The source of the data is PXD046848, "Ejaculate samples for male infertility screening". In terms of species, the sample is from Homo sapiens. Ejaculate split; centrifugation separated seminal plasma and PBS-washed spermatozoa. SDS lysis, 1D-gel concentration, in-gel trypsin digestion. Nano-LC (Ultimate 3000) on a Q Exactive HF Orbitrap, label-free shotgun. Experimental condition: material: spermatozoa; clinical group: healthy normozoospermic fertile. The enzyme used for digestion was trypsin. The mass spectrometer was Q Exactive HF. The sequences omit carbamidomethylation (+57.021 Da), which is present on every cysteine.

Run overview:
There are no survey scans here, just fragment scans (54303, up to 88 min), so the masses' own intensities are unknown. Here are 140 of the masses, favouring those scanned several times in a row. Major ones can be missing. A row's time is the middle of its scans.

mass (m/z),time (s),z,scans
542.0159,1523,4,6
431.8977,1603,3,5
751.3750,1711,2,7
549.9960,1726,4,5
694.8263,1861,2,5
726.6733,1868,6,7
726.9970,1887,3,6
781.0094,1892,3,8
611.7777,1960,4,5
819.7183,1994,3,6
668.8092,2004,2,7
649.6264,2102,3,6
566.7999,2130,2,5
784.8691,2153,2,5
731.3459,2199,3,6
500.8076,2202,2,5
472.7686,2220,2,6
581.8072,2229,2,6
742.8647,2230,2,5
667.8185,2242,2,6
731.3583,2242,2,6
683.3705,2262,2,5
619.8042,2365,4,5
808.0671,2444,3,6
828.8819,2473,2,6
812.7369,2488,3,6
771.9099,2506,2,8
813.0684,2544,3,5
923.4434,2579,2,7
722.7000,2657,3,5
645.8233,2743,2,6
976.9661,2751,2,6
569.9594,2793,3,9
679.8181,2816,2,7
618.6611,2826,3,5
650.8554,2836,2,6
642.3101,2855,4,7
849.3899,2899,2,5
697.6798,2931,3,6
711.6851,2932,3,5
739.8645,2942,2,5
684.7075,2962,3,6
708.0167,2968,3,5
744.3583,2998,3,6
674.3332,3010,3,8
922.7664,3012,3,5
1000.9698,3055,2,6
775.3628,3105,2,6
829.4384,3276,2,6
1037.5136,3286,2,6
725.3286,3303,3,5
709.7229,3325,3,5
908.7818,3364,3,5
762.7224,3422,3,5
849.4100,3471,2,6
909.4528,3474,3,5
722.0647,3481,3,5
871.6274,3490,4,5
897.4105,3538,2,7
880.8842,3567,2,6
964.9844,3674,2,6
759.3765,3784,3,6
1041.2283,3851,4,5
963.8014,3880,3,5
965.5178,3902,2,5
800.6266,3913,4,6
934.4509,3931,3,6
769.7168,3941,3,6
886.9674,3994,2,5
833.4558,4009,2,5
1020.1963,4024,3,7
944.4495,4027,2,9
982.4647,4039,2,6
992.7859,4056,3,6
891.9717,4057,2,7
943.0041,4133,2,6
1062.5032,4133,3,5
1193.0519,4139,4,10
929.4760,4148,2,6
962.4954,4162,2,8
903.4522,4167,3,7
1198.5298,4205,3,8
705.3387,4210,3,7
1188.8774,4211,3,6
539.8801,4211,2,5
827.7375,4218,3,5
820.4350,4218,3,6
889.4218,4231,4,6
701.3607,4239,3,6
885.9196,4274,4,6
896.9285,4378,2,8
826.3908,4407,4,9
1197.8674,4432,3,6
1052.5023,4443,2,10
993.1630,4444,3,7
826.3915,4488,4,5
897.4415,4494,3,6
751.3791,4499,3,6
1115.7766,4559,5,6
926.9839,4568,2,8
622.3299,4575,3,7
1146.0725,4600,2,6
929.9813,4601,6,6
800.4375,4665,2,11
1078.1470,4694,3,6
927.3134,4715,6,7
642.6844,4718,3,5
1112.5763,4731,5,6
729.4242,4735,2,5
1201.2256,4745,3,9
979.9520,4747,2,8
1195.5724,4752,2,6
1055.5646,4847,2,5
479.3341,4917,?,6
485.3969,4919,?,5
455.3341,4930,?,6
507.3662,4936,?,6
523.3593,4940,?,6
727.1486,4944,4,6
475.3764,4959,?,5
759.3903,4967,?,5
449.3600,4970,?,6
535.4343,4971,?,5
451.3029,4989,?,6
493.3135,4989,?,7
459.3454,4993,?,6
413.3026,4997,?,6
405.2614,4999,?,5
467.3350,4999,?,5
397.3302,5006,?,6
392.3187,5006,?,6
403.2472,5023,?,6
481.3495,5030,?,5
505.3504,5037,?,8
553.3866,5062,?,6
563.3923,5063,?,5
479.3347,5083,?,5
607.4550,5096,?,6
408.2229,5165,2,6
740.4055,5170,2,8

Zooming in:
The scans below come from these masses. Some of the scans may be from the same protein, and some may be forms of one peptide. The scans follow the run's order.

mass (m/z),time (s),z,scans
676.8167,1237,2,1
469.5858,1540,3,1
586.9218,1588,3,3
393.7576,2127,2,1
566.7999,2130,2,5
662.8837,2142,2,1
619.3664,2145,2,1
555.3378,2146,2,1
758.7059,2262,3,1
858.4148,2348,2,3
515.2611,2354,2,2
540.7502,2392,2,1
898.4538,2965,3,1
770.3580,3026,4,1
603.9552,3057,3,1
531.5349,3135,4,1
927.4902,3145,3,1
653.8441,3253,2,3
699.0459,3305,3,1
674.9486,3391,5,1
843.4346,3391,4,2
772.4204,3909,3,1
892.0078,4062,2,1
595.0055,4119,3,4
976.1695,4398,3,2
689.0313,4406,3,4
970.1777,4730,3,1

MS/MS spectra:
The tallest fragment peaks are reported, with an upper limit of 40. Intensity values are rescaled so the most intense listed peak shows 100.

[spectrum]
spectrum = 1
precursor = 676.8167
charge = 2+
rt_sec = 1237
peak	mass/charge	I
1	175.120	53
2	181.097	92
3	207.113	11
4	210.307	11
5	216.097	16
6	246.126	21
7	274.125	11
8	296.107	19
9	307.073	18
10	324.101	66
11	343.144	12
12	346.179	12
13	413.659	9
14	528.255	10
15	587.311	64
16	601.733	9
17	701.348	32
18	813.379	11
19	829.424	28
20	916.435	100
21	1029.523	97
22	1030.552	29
Hits:
1. YCLSQNPSLDR (confidence 0.99)
From: Sperm microtubule inner protein 8 (SPMIP8, Q6URK8)
Fragment ions: y1 at 175.120 | y5 at 587.311 | y6 at 701.348 | y7 at 829.424 | y8 at 916.435 | y9 at 1029.523 | b2 at 324.101 | a2 at 296.107 | int. SQ at 216.097

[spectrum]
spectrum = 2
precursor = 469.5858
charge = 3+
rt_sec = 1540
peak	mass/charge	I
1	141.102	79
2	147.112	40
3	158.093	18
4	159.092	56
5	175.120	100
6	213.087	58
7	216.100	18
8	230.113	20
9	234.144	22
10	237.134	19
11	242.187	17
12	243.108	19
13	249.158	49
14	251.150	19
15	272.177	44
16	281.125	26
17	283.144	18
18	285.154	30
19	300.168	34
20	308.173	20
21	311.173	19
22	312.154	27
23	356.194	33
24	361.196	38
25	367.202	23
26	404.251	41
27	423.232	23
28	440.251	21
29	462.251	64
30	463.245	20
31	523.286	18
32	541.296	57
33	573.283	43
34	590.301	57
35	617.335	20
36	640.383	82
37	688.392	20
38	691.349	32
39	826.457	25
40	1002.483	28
Hits:
1. YLKPDVTQTWR (confidence 0.99)
From: Sperm microtubule inner protein 8 (SPMIP8, Q6URK8)
Fragment ions: y1 at 175.120 | y2 at 361.196 | y3 at 462.251 | y4 at 590.301 | y5 at 691.349 | y8 at 1002.483 | b5 at 617.335 | y1-NH3 at 158.093 | y4-NH3 at 573.283 | b5-H2O++ at 300.168 | a2 at 249.158 | int. PDV at 312.154 | int. KPDV at 440.251 | imm W at 159.092

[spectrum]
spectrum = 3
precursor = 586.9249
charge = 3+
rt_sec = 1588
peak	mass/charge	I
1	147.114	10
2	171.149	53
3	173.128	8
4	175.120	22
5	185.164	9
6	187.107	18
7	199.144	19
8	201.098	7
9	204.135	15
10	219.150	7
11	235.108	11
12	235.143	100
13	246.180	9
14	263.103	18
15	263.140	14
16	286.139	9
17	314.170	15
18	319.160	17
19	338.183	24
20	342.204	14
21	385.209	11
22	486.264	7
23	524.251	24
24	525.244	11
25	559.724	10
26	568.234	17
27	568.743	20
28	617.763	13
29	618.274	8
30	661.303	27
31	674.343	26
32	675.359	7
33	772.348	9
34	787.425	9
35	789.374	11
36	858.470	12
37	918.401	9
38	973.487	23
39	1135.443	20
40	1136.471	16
Hits:
1. YVFDVGCEQHGEYR (confidence 0.99)
From: Radial spoke head 1 homolog (RSPH1, Q8WYR4)
Fragment ions: y1 at 175.120 | y2 at 338.183 | y4 at 524.251 | y5 at 661.303 | y6 at 789.374 | y7 at 918.401 | y9 at 1135.443 | y9++ at 568.234 | y10++ at 617.763 | b2 at 263.140 | b4 at 525.244 | y6-NH3 at 772.348 | y9-NH3++ at 559.724 | a2 at 235.143 | int. FD-CO at 235.108 | int. FD at 263.103
Apparently also in the isolation window: VVDALGNAIDGK (2+), giving y1 at 147.114 | b2 at 199.144 | y2 at 204.135 | b3 at 314.170 | y3 at 319.160 | b4 at 385.209 | y9 at 858.470

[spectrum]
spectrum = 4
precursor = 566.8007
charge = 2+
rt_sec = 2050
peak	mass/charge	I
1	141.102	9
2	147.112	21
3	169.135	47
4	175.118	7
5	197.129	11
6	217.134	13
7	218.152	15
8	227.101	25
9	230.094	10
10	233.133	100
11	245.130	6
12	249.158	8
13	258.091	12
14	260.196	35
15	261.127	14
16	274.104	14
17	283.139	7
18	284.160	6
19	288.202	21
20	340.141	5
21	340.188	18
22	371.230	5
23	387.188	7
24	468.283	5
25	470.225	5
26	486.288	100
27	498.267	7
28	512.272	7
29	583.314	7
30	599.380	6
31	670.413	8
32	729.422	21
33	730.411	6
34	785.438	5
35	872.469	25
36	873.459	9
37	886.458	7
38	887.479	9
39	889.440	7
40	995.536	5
Hits:
1. M(+15.99)ISDAIPELK (confidence 0.99)
From: Malate dehydrogenase, mitochondrial (MDH2, P40926)
Fragment ions: y1 at 147.112 | y2 at 260.196 | y4 at 486.288 | y5 at 599.380 | y6 at 670.413 | y7 at 785.438 | y8 at 872.469 | b2 at 261.127 | y3-H2O at 371.230 | y4-H2O at 468.283 | b2-CH4SO at 197.129 | b3-CH4SO at 284.160 | b5-CH4SO at 470.225 | a2 at 233.133 | int. PE at 227.101 | int. SDA at 274.104 | int. IPE at 340.188 | int. ISDA at 387.188

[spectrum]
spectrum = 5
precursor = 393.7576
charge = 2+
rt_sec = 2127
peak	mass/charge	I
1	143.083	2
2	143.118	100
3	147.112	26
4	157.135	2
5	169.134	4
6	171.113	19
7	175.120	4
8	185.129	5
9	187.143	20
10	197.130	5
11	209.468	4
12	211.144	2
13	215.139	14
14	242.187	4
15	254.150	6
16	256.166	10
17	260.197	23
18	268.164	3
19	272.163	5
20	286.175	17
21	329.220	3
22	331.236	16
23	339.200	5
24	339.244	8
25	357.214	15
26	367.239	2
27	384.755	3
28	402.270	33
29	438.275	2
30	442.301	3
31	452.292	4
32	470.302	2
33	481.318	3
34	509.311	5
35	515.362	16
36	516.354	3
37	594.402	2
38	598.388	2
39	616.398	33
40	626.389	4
Hits:
1. GLTLAALK (confidence 0.99)
From: Testis-specific H1 histone (H1-7, Q75WM6)
Fragment ions: y1 at 147.112 | y2 at 260.197 | y3 at 331.236 | y4 at 402.270 | y5 at 515.362 | y6 at 616.398 | b2 at 171.113 | b3 at 272.163 | y2-H2O at 242.187 | y6-H2O at 598.388 | b3-H2O at 254.150 | b4-H2O at 367.239 | b5-H2O at 438.275 | b6-H2O at 509.311 | a2 at 143.118 | prec-H2O++ at 384.755 | int. AA at 143.083 | int. LA-CO at 157.135 | int. LA at 185.129 | int. LT-CO at 187.143 | int. LT-H2O at 197.130 | int. LT at 215.139 | int. LAA at 256.166 | int. TLA-H2O at 268.164 | int. TLA at 286.175 | int. TLAA at 357.214

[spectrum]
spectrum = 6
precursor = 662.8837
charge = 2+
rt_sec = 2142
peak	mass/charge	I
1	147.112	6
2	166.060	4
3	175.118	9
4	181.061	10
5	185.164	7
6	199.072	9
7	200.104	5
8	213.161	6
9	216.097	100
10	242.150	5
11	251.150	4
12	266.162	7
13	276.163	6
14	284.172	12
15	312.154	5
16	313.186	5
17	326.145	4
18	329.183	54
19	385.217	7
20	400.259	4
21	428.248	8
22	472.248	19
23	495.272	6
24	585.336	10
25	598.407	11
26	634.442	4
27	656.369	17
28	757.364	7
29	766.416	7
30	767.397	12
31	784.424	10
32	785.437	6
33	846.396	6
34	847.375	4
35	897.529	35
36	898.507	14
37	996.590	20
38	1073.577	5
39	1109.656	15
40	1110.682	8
Hits:
1. SQLVLQAISTHK (confidence 0.99)
From: Testis-specific H1 histone (H1-7, Q75WM6)
Fragment ions: y1 at 147.112 | y2 at 284.172 | y3 at 385.217 | y4 at 472.248 | y5 at 585.336 | y6 at 656.369 | y7 at 784.424 | y8 at 897.529 | y9 at 996.590 | y10 at 1109.656 | b2 at 216.097 | b3 at 329.183 | b4 at 428.248 | y2-H2O at 266.162 | y7-H2O at 766.416 | y7-NH3 at 767.397 | b2-NH3 at 199.072 | b3-NH3 at 312.154 | int. LV-CO at 185.164 | int. QA at 200.104 | int. LV at 213.161 | int. QL at 242.150 | int. LQA at 313.186 | int. STH at 326.145

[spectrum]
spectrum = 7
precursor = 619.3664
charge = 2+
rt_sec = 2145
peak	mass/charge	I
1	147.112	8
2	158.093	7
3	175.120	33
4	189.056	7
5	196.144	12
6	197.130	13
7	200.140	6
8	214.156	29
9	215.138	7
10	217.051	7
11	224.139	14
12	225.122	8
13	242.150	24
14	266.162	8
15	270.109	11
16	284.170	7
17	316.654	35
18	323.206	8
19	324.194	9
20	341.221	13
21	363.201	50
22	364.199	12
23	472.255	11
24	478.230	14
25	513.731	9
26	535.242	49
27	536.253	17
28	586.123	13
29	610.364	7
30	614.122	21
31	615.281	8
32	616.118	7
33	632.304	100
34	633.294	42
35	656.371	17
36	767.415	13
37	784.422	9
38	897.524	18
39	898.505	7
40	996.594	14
Relative to scan 6, the neutral mass is about 87.03 Da lighter. Shared peaks include scan 6's y1, y2, y4, y6, y7, y8 and y9. Shifted by that mass: that scan's b3 to 242.150 (b2 here), b4 to 341.221 (b3 here).
Hits:
1. QLVLQAISTHK (confidence 0.99)
From: Testis-specific H1 histone (H1-7, Q75WM6)
Fragment ions: y1 at 147.112 | y2 at 284.170 | y4 at 472.255 | y6 at 656.371 | y7 at 784.422 | y8 at 897.524 | y9 at 996.594 | b2 at 242.150 | b3 at 341.221 | y2-H2O at 266.162 | y7-NH3 at 767.415 | b2-H2O at 224.139 | b2-NH3 at 225.122 | b3-H2O at 323.206 | b3-NH3 at 324.194 | a2 at 214.156 | prec-H2O++ at 610.364

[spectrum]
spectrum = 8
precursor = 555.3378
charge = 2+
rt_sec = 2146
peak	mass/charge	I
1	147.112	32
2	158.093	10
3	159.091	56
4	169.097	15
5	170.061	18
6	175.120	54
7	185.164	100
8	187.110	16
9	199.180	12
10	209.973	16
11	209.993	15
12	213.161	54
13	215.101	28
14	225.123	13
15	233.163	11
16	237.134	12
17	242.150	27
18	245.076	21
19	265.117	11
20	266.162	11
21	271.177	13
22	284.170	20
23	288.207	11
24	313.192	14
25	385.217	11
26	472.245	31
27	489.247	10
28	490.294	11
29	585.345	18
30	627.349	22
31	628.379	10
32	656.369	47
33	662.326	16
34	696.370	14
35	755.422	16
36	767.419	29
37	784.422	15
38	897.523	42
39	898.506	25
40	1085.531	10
Relative to scan 7, this peptide measures about 128.06 Da lighter. The peaks in common include scan 7's y1, y2, y4, y6, y7 and y8. Moved by the same mass: scan 7's b3 to 213.161 (b2 here).
Hits:
1. LVLQAISTHK (confidence 0.99)
From: Testis-specific H1 histone (H1-7, Q75WM6)
Fragment ions: y1 at 147.112 | y2 at 284.170 | y3 at 385.217 | y4 at 472.245 | y5 at 585.345 | y6 at 656.369 | y7 at 784.422 | y8 at 897.523 | b2 at 213.161 | y7-NH3 at 767.419 | a2 at 185.164 | int. LQ at 242.150

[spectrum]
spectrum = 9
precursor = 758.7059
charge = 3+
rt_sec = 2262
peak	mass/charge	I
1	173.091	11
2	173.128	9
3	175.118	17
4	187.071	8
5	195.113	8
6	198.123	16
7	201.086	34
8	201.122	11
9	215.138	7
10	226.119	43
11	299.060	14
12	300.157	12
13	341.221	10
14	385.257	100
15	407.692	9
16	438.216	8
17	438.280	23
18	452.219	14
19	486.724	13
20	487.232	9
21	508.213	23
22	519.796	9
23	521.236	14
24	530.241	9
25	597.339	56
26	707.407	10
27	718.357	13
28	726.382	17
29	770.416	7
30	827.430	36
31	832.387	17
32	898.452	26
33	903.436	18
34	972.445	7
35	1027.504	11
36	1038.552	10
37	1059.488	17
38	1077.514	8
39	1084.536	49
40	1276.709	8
Hits:
1. TGPHDPLGGASSLGEATEPDPLR (confidence 0.99)
From: Carboxypeptidase Z (CPZ, Q66K79)
Fragment ions: y1 at 175.118 | y3 at 385.257 | y5 at 597.339 | y6 at 726.382 | y7 at 827.430 | y8 at 898.452 | y9 at 1027.504 | y10 at 1084.536 | b5 at 508.213 | b7 at 718.357 | b9 at 832.387 | b10 at 903.436 | b10++ at 452.219 | b12 at 1077.514 | b9-H2O++ at 407.692 | b11-H2O at 972.445 | b11-H2O++ at 486.724 | b12-H2O at 1059.488 | b12-H2O++ at 530.241 | int. AT at 173.091 | int. SL-CO at 173.128 | int. GE at 187.071 | int. EA at 201.086 | int. SL at 201.122 | int. LGE at 300.157

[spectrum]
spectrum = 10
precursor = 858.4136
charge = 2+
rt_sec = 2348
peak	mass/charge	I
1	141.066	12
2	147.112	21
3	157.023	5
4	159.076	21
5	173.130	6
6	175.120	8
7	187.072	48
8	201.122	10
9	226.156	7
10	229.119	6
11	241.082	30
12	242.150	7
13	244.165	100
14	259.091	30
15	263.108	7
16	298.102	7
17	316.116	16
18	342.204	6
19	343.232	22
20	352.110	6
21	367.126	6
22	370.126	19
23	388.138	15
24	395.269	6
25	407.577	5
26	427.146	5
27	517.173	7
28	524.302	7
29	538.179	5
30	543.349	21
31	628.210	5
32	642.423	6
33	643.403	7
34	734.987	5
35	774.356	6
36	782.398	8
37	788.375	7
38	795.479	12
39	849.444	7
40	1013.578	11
Hits:
1. GEEEEEEELVTVVPK (confidence 0.99)
From: Radial spoke head 1 homolog (RSPH1, Q8WYR4)
Fragment ions: y1 at 147.112 | y2 at 244.165 | y3 at 343.232 | y5 at 543.349 | y6 at 642.423 | y9 at 1013.578 | b2 at 187.072 | b3 at 316.116 | y2-H2O at 226.156 | b3-H2O at 298.102 | b4-H2O at 427.146 | a2 at 159.076 | int. VT-CO at 173.130 | int. VT at 201.122 | int. EE-H2O at 241.082 | int. EE at 259.091 | int. ELV at 342.204 | int. EEEE at 517.173

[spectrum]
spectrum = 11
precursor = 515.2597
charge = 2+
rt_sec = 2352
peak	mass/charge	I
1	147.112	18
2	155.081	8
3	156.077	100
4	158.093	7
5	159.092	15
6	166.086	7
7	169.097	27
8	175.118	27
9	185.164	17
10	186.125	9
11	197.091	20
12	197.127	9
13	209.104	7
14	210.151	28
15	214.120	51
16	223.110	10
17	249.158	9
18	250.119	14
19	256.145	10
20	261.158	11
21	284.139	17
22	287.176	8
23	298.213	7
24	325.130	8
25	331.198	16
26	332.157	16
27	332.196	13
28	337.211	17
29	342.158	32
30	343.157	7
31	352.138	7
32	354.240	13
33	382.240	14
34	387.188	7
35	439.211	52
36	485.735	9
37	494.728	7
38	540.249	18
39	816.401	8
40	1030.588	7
Hits:
1. VNYLTPWH (confidence 0.99)
From: Sperm microtubule inner protein 8 (SPMIP8, Q6URK8)
Fragment ions: y1 at 156.077 | y2 at 342.158 | y3 at 439.211 | y4 at 540.249 | y6 at 816.401 | b2 at 214.120 | b2-NH3 at 197.091 | a2 at 186.125 | int. PW-CO at 256.145 | int. PW at 284.139 | imm W at 159.092

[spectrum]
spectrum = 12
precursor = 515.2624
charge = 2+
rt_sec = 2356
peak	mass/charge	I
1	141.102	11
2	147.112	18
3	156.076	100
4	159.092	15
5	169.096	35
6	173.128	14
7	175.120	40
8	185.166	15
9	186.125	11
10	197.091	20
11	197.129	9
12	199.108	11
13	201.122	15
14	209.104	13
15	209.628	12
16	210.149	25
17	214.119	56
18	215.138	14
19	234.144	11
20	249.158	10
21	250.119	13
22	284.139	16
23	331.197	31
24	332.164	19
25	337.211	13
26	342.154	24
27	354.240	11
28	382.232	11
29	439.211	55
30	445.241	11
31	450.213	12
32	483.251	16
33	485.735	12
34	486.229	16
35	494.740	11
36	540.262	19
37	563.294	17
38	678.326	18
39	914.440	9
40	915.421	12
Same precursor as scan 11 and at about the same time. Recurring here: that scan's b2, y1, y2, y3 and y4.
Hits:
1. VNYLTPWH (confidence 0.99)
From: Sperm microtubule inner protein 8 (SPMIP8, Q6URK8)
Fragment ions: y1 at 156.076 | y2 at 342.154 | y3 at 439.211 | y4 at 540.262 | b2 at 214.119 | b2-NH3 at 197.091 | a2 at 186.125 | imm W at 159.092

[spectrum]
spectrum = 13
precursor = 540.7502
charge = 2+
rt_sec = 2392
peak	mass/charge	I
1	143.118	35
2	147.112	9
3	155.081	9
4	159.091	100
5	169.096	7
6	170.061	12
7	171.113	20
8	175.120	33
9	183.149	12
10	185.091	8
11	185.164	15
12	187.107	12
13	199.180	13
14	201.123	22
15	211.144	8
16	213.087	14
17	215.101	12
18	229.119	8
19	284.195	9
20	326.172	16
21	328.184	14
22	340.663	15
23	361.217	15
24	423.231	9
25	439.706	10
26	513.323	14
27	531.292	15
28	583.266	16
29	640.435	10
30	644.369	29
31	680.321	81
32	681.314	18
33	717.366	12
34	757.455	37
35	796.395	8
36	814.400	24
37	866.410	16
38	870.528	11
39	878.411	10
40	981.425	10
Hits:
1. VDWPCFTR (confidence 0.99)
From: Sperm microtubule inner protein 8 (SPMIP8, Q6URK8)
Fragment ions: y1 at 175.120 | y3 at 423.231 | y4 at 583.266 | y5 at 680.321 | y5++ at 340.663 | y6 at 866.410 | y7 at 981.425 | b2 at 215.101 | a2 at 187.107 | imm W at 159.091

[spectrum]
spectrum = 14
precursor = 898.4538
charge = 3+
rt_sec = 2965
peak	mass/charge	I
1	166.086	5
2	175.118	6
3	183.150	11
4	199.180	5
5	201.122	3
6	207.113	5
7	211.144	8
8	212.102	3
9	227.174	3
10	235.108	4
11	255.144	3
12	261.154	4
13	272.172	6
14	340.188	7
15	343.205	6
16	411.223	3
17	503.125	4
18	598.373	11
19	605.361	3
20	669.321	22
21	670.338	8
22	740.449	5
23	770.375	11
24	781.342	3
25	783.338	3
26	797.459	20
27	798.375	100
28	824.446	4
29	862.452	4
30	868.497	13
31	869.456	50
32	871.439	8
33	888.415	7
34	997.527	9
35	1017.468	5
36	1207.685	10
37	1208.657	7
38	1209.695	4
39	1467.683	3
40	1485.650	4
Hits:
1. YAYSLGEHYNSVTPLEAGAAGGVLPR isolated at M+1 (confidence 0.90)
From: OTU domain-containing protein 6A (OTUD6A, Q7L8S5)
Fragment ions: y1 at 175.118 | y2 at 272.172 | y6 at 598.373 | y8 at 740.449 | y9 at 797.459 | y10 at 868.497 | y11 at 997.527 | y13 at 1207.685 | b2 at 235.108 | b13 at 1485.650 | y2-NH3 at 255.144 | b13-H2O at 1467.683 | b14-NH3++ at 783.338 | a2 at 207.113 | int. PLE at 340.188 | int. PLEA at 411.223

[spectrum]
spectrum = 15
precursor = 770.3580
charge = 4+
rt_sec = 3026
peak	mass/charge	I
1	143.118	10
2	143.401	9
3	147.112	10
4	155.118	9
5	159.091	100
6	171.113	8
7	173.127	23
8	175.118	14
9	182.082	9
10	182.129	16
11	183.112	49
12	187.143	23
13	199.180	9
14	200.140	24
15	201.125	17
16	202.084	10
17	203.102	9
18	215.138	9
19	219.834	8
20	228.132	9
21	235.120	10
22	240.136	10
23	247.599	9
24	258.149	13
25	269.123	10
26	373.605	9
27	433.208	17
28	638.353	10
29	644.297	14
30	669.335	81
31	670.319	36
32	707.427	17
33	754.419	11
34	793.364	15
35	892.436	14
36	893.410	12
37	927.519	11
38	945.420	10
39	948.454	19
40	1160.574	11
Hits: unidentified

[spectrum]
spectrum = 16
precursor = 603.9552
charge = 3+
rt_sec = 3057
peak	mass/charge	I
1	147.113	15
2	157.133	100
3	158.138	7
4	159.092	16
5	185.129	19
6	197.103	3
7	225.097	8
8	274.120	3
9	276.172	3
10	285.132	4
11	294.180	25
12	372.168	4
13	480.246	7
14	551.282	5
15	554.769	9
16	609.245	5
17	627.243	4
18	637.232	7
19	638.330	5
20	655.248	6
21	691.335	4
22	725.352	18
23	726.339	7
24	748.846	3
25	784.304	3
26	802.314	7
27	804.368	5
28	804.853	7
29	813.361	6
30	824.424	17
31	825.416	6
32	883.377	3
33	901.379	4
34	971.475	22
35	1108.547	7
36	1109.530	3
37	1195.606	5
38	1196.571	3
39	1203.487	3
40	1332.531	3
Hits:
1. AIEDWSHFVSSAGEFK (confidence 0.99)
From: Sperm microtubule inner protein 8 (SPMIP8, Q6URK8)
Fragment ions: y1 at 147.113 | y2 at 294.180 | y4 at 480.246 | y5 at 551.282 | y7 at 725.352 | y8 at 824.424 | y9 at 971.475 | y10 at 1108.547 | y10++ at 554.769 | y12++ at 691.335 | y13++ at 748.846 | y14++ at 813.361 | b2 at 185.129 | y2-H2O at 276.172 | y14-H2O++ at 804.368 | y14-NH3++ at 804.853 | a2 at 157.133 | int. SH-CO at 197.103 | int. SH at 225.097 | int. WS at 274.120 | int. SHF at 372.168 | imm W at 159.092 | a2 isotope at 158.138

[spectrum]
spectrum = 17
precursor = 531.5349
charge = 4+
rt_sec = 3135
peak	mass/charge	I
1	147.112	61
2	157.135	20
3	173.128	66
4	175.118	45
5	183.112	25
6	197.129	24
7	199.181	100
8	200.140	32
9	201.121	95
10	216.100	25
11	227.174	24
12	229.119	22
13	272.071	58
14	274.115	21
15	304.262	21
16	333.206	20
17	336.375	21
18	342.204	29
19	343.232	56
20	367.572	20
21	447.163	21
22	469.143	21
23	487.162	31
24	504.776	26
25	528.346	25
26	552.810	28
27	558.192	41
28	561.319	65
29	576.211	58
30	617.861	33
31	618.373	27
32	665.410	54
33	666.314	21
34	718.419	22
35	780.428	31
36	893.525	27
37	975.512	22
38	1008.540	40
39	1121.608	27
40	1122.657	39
Hits:
1. ECSQALSLILDIDHGKPVK (confidence 0.99)
From: Platelet-activating factor acetylhydrolase (PLA2G7, Q13093)
Fragment ions: y1 at 147.112 | y3 at 343.232 | y5 at 528.346 | y6 at 665.410 | y6++ at 333.206 | y7 at 780.428 | y8 at 893.525 | y9 at 1008.540 | y9++ at 504.776 | y10++ at 561.319 | y11++ at 617.861 | b5 at 576.211 | y10-NH3++ at 552.810 | b2-H2O at 272.071 | b4-H2O at 487.162 | b5-H2O at 558.192 | int. LS-CO at 173.128 | int. LS-H2O at 183.112 | int. PV at 197.129 | int. LI-CO at 199.181 | int. LS at 201.121 | int. LI at 227.174 | int. LD at 229.119 | int. ILD at 342.204 | int. CSQA at 447.163

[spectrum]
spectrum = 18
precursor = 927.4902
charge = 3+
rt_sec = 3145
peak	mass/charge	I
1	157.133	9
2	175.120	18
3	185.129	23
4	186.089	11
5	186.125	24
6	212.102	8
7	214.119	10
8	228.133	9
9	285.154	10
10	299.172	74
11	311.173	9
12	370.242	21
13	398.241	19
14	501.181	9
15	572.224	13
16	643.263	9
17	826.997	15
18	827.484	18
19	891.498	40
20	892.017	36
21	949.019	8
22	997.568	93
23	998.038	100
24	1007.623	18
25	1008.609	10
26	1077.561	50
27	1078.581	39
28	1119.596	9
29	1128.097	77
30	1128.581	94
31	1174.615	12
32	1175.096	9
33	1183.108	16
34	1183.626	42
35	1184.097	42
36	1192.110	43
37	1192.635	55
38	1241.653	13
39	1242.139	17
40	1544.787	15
Hits:
1. IANVQTCPDESTSTLRPPTILPTLR (confidence 0.90)
From: Tektin-5 (TEKT5, Q96M29)
Fragment ions: y1 at 175.120 | y9 at 1007.623 | y15++ at 826.997 | y16++ at 891.498 | y17++ at 949.019 | y18++ at 997.568 | y19++ at 1077.561 | y20++ at 1128.097 | y21++ at 1192.110 | y22++ at 1241.653 | b2 at 185.129 | b3 at 299.172 | b4 at 398.241 | y3-H2O++ at 186.125 | y20-NH3++ at 1119.596 | y21-H2O++ at 1183.108 | y21-NH3++ at 1183.626 | a2 at 157.133 | int. AN at 186.089 | int. NV at 214.119 | int. VQ at 228.133 | int. ANV at 285.154

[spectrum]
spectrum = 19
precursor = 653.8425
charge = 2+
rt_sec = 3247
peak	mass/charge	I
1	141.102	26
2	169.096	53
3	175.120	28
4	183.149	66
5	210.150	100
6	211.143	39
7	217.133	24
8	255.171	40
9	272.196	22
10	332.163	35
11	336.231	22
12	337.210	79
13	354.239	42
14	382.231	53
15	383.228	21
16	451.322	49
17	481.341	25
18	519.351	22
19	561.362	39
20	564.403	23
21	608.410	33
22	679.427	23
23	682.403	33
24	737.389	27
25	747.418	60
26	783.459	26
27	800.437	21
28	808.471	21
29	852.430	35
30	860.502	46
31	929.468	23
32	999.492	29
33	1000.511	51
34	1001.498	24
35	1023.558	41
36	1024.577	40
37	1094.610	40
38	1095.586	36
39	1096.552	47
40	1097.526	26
Hits:
1. PLPFDSLNTFR (confidence 0.99)
From: Sperm microtubule inner protein 8 (SPMIP8, Q6URK8)
Fragment ions: y1 at 175.120 | y6 at 737.389 | y7 at 852.430 | y8 at 999.492 | y9 at 1096.552 | b2 at 211.143 | a2 at 183.149

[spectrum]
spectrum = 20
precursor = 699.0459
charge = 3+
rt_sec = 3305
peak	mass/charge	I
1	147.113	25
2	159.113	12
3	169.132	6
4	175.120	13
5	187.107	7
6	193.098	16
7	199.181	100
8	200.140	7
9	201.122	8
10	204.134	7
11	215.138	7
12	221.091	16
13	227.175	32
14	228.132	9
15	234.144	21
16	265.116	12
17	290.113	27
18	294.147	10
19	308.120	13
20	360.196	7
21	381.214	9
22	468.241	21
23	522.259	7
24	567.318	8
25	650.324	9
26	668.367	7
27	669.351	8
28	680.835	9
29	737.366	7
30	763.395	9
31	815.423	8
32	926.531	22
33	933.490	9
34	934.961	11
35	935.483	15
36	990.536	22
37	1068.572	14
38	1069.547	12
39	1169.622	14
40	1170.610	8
Hits:
1. LIYTLQGHTGPVFTVSFSK (confidence 0.99)
From: POC1 centriolar protein homolog B (POC1B, Q8TC44)
Fragment ions: y1 at 147.113 | y2 at 234.144 | y3 at 381.214 | y4 at 468.241 | y5 at 567.318 | y6 at 668.367 | y7 at 815.423 | y10 at 1068.572 | y11 at 1169.622 | b2 at 227.175 | y14-H2O++ at 737.366 | a2 at 199.181 | int. VS-CO at 159.113 | int. VS at 187.107 | int. TV at 201.122 | int. TL at 215.138 | int. YT at 265.116

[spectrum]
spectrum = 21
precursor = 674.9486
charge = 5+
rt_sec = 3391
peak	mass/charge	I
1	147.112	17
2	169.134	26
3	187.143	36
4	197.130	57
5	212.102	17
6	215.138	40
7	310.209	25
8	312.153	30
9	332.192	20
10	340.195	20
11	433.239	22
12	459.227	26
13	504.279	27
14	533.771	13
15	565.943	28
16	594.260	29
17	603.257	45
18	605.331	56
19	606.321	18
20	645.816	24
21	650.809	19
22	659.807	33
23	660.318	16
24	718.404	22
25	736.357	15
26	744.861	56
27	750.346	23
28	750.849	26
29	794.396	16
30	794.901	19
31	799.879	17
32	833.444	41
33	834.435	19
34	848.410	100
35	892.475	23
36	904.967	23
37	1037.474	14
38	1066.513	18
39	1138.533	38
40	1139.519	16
Hits:
1. KDEFDNAHFTLLGVPNKPLQCLDITATGQK (confidence 0.90)
From: Sperm microtubule inner protein 8 (SPMIP8, Q6URK8)
Fragment ions: y1 at 147.112 | y3 at 332.192 | y4 at 433.239 | y5 at 504.279 | y6 at 605.331 | y7 at 718.404 | y8 at 833.444 | y16++ at 892.475 | b10++ at 603.257 | b11++ at 659.807 | b13++ at 744.861 | b14++ at 794.396 | b10-H2O++ at 594.260 | b11-H2O++ at 650.809 | b13-NH3++ at 736.357 | int. PNK at 340.195 | b14++ isotope at 794.901

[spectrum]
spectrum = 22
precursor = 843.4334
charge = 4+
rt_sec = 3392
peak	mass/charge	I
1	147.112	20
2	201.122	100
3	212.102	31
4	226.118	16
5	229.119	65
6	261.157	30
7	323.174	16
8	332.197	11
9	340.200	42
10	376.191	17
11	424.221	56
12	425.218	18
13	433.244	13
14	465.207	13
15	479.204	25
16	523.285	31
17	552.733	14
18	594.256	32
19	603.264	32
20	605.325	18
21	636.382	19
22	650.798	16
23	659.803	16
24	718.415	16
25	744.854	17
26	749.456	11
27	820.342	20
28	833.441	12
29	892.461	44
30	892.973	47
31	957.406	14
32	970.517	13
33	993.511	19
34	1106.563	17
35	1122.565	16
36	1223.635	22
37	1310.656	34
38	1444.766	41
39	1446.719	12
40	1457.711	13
The same neutral mass as scan 21, in a different charge state and at about the same time. Recurring here: that scan's b13++, y1, y3, y4, y6, y7, y8 and y16++.
Hits:
1. KDEFDNAHFTLLGVPNKPLQCLDITATGQK (confidence 0.99)
From: Sperm microtubule inner protein 8 (SPMIP8, Q6URK8)
Fragment ions: y1 at 147.112 | y3 at 332.197 | y4 at 433.244 | y6 at 605.325 | y7 at 718.415 | y8 at 833.441 | y10 at 1106.563 | y13 at 1444.766 | y16++ at 892.461 | y18++ at 970.517 | b7 at 820.342 | b8 at 957.406 | b8++ at 479.204 | b9++ at 552.733 | b10++ at 603.264 | b11++ at 659.803 | b13++ at 744.854 | b2-H2O at 226.118 | b10-H2O++ at 594.256 | b11-H2O++ at 650.798 | int. LD-CO at 201.122 | int. PN at 212.102 | int. LD at 229.119 | int. PNK at 340.200

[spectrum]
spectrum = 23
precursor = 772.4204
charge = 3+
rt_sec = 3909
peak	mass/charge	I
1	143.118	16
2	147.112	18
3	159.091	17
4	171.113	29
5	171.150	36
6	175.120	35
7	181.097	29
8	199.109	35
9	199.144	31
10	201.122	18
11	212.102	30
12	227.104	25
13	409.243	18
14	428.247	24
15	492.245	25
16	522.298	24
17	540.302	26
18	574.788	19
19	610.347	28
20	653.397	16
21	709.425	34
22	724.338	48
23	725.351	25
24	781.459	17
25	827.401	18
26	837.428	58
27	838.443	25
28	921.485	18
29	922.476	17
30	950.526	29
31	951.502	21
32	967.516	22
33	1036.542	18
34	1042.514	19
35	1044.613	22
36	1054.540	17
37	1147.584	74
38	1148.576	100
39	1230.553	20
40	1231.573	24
Hits:
1. TPIEVIQADSPTLIIGEEYVK (confidence 0.99)
From: OTU domain-containing protein 6A (OTUD6A, Q7L8S5)
Fragment ions: y1 at 147.112 | y3 at 409.243 | y6 at 724.338 | y7 at 837.428 | y8 at 950.526 | b2 at 199.109 | b5 at 540.302 | b6 at 653.397 | b7 at 781.459 | b9 at 967.516 | b10 at 1054.540 | b2-H2O at 181.097 | b5-H2O at 522.298 | b10-H2O at 1036.542 | a2 at 171.113

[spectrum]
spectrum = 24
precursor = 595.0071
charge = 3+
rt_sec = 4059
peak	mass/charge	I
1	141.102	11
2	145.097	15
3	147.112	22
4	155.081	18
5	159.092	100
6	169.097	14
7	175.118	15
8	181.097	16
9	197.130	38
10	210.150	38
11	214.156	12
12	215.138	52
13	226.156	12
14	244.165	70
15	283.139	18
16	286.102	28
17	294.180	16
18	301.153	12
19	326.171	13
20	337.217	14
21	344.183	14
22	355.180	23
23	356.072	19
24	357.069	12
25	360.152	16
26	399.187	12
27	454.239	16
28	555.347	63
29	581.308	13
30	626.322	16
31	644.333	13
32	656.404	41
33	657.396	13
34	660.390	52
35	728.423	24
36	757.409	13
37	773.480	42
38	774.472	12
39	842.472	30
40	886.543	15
Hits:
1. ATQITELALWTPTLPK (confidence 0.99)
From: Radial spoke head 1 homolog (RSPH1, Q8WYR4)
Fragment ions: y1 at 147.112 | y2 at 244.165 | y5 at 555.347 | y6 at 656.404 | y7 at 842.472 | b3 at 301.153 | b6 at 644.333 | b7 at 757.409 | y2-H2O at 226.156 | b2-H2O at 155.081 | b3-H2O at 283.139 | b6-H2O at 626.322 | a2 at 145.097 | int. IT-H2O at 197.130 | int. IT at 215.138 | int. ITE-H2O at 326.171 | int. ITE at 344.183 | imm W at 159.092

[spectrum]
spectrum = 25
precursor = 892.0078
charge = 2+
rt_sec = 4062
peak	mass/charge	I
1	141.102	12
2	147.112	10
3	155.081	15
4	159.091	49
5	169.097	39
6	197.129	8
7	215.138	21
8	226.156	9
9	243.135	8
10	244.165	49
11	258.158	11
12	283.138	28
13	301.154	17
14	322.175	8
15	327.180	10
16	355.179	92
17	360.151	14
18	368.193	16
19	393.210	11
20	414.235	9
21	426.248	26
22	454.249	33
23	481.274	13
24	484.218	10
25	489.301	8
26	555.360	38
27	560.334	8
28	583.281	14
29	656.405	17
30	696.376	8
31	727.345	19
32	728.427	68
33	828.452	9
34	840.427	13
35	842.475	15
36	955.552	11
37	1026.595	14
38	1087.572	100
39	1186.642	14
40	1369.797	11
The same neutral mass as scan 24, at another charge and at about the same time. Shared peaks include scan 24's b3, y1, y2, y5, y6 and y7.
Hits:
1. ATQITELALWTPTLPK (confidence 0.99)
From: Radial spoke head 1 homolog (RSPH1, Q8WYR4)
Fragment ions: y1 at 147.112 | y2 at 244.165 | y5 at 555.360 | y6 at 656.405 | y7 at 842.475 | y8 at 955.552 | y9 at 1026.595 | y12 at 1369.797 | b3 at 301.154 | b4 at 414.235 | b8 at 828.452 | y2-H2O at 226.156 | b2-H2O at 155.081 | b3-H2O at 283.138 | imm W at 159.091
Apparently also in the isolation window: EIPAWVPFDPAAQITK (2+), giving b2 at 243.135 | y4 at 489.301 | b6 at 696.376 | y7 at 728.427 | y10 at 1087.572 | y11 at 1186.642

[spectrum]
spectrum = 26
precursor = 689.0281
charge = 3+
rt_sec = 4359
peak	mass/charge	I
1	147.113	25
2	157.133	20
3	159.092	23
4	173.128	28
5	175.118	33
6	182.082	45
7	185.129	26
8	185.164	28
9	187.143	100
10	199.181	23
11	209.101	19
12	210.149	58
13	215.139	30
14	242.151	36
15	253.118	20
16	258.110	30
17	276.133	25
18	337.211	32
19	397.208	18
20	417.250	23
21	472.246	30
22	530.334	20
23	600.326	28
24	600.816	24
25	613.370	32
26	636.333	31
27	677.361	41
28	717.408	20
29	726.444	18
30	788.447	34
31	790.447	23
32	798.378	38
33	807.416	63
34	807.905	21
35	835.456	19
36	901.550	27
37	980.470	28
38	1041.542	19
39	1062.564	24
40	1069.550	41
Hits:
1. TLQEIFQAENTIM(+15.99)LLER (confidence 0.90)
From: Tektin-5 (TEKT5, Q96M29)
Fragment ions: y1 at 175.118 | y3 at 417.250 | y4 at 530.334 | y5 at 677.361 | y6 at 790.447 | b2 at 215.139 | b4 at 472.246 | y5-CH4SO at 613.370 | a2 at 187.143

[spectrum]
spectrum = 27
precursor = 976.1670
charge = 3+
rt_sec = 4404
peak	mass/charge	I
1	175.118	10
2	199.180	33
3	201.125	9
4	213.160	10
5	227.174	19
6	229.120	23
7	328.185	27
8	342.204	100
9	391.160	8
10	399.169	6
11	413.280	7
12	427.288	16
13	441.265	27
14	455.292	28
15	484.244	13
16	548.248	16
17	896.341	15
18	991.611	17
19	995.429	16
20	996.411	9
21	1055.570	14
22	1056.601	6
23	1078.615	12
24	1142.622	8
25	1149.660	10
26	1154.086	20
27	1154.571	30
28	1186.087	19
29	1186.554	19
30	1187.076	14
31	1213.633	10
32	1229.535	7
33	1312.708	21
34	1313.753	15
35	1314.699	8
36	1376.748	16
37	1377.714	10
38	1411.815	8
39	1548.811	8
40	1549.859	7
Hits:
1. IIDLVPWDDGSTHVYASPAILLPM(+15.99)ER isolated at M+2 (confidence 0.90)
From: Sperm microtubule inner protein 8 (SPMIP8, Q6URK8)
Fragment ions: y1 at 175.118 | y4 at 548.248 | y10 at 1142.622 | y12 at 1376.748 | y21++ at 1186.087 | b2 at 227.174 | b3 at 342.204 | b4 at 455.292 | y11-CH4SO at 1149.660 | a2 at 199.180 | int. DLV at 328.185 | int. PWD at 399.169

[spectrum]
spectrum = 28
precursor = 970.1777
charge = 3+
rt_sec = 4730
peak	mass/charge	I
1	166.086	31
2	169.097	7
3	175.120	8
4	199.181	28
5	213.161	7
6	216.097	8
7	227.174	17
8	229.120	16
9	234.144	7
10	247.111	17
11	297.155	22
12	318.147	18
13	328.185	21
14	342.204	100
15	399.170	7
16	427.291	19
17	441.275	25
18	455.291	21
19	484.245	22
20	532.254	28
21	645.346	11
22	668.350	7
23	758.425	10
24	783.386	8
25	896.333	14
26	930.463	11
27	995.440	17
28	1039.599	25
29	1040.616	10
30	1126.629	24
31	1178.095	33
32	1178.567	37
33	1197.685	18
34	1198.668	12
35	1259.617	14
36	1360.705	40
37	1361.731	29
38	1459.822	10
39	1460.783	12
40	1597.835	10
Hits:
1. IIDLVPWDDGSTHVYASPAILLPMER (confidence 0.90)
From: Sperm microtubule inner protein 8 (SPMIP8, Q6URK8)
Fragment ions: y1 at 175.120 | y4 at 532.254 | y5 at 645.346 | y6 at 758.425 | y9 at 1039.599 | y10 at 1126.629 | y11 at 1197.685 | y12 at 1360.705 | y13 at 1459.822 | y21++ at 1178.095 | b2 at 227.174 | b3 at 342.204 | b4 at 455.291 | a2 at 199.181 | a4 at 427.291 | int. PA at 169.097 | int. LV at 213.161 | int. ID at 229.120 | int. PWD at 399.170 | int. IDLV at 441.275

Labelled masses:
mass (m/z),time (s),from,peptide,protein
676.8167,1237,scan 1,YCLSQNPSLDR,SPMIP8
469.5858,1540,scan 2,YLKPDVTQTWR,SPMIP8
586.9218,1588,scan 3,YVFDVGCEQHGEYR,RSPH1
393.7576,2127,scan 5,GLTLAALK,H1-7
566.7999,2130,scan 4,M(+15.99)ISDAIPELK,MDH2
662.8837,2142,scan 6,SQLVLQAISTHK,H1-7
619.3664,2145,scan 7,QLVLQAISTHK,H1-7
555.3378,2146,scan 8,LVLQAISTHK,H1-7
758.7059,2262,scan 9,TGPHDPLGGASSLGEATEPDPLR,CPZ
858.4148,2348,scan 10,GEEEEEEELVTVVPK,RSPH1
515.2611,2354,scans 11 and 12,VNYLTPWH,SPMIP8
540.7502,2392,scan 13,VDWPCFTR,SPMIP8
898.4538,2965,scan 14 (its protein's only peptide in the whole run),YAYSLGEHYNSVTPLEAGAAGGVLPR isolated at M+1,OTUD6A (rests on one peptide)
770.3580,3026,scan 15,unassigned,-
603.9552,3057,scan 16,AIEDWSHFVSSAGEFK,SPMIP8
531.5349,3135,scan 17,ECSQALSLILDIDHGKPVK,PLA2G7
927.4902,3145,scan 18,IANVQTCPDESTSTLRPPTILPTLR,TEKT5
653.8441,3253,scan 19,PLPFDSLNTFR,SPMIP8
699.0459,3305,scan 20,LIYTLQGHTGPVFTVSFSK,POC1B
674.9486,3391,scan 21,KDEFDNAHFTLLGVPNKPLQCLDITATGQK,SPMIP8
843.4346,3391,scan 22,KDEFDNAHFTLLGVPNKPLQCLDITATGQK,SPMIP8
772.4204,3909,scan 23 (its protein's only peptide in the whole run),TPIEVIQADSPTLIIGEEYVK,OTUD6A (rests on one peptide)
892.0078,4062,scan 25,ATQITELALWTPTLPK,RSPH1
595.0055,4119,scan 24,ATQITELALWTPTLPK,RSPH1
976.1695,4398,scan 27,IIDLVPWDDGSTHVYASPAILLPM(+15.99)ER isolated at M+2,SPMIP8
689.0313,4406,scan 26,TLQEIFQAENTIM(+15.99)LLER,TEKT5
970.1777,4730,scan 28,IIDLVPWDDGSTHVYASPAILLPMER,SPMIP8

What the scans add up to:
- Scans 1, 2, 11, 12, 13, 16, 19, 21, 22, 27 and 28: 8 peptides of Sperm microtubule inner protein 8 (SPMIP8, Q6URK8). These scans cover residues 4-29, 74-103, 123-146, 164-185, 190-200 and 209-216 of its 216 residues.
- Scans 3, 10, 24 and 25: 3 peptides of Radial spoke head 1 homolog (RSPH1, Q8WYR4). These scans cover residues 174-187, 194-208 and 211-226 of its 309 residues.
- Scans 5, 6, 7 and 8: 4 peptides of Testis-specific H1 histone (H1-7, Q75WM6). These scans cover residues 61-80 of its 255 residues.
- Scans 14 and 23: 2 peptides of OTU domain-containing protein 6A (OTUD6A, Q7L8S5). These scans cover residues 231-251 and 261-286 of its 288 residues.
- Scans 18 and 26: 2 peptides of Tektin-5 (TEKT5, Q96M29). These scans cover residues 58-82 and 363-379 of its 485 residues.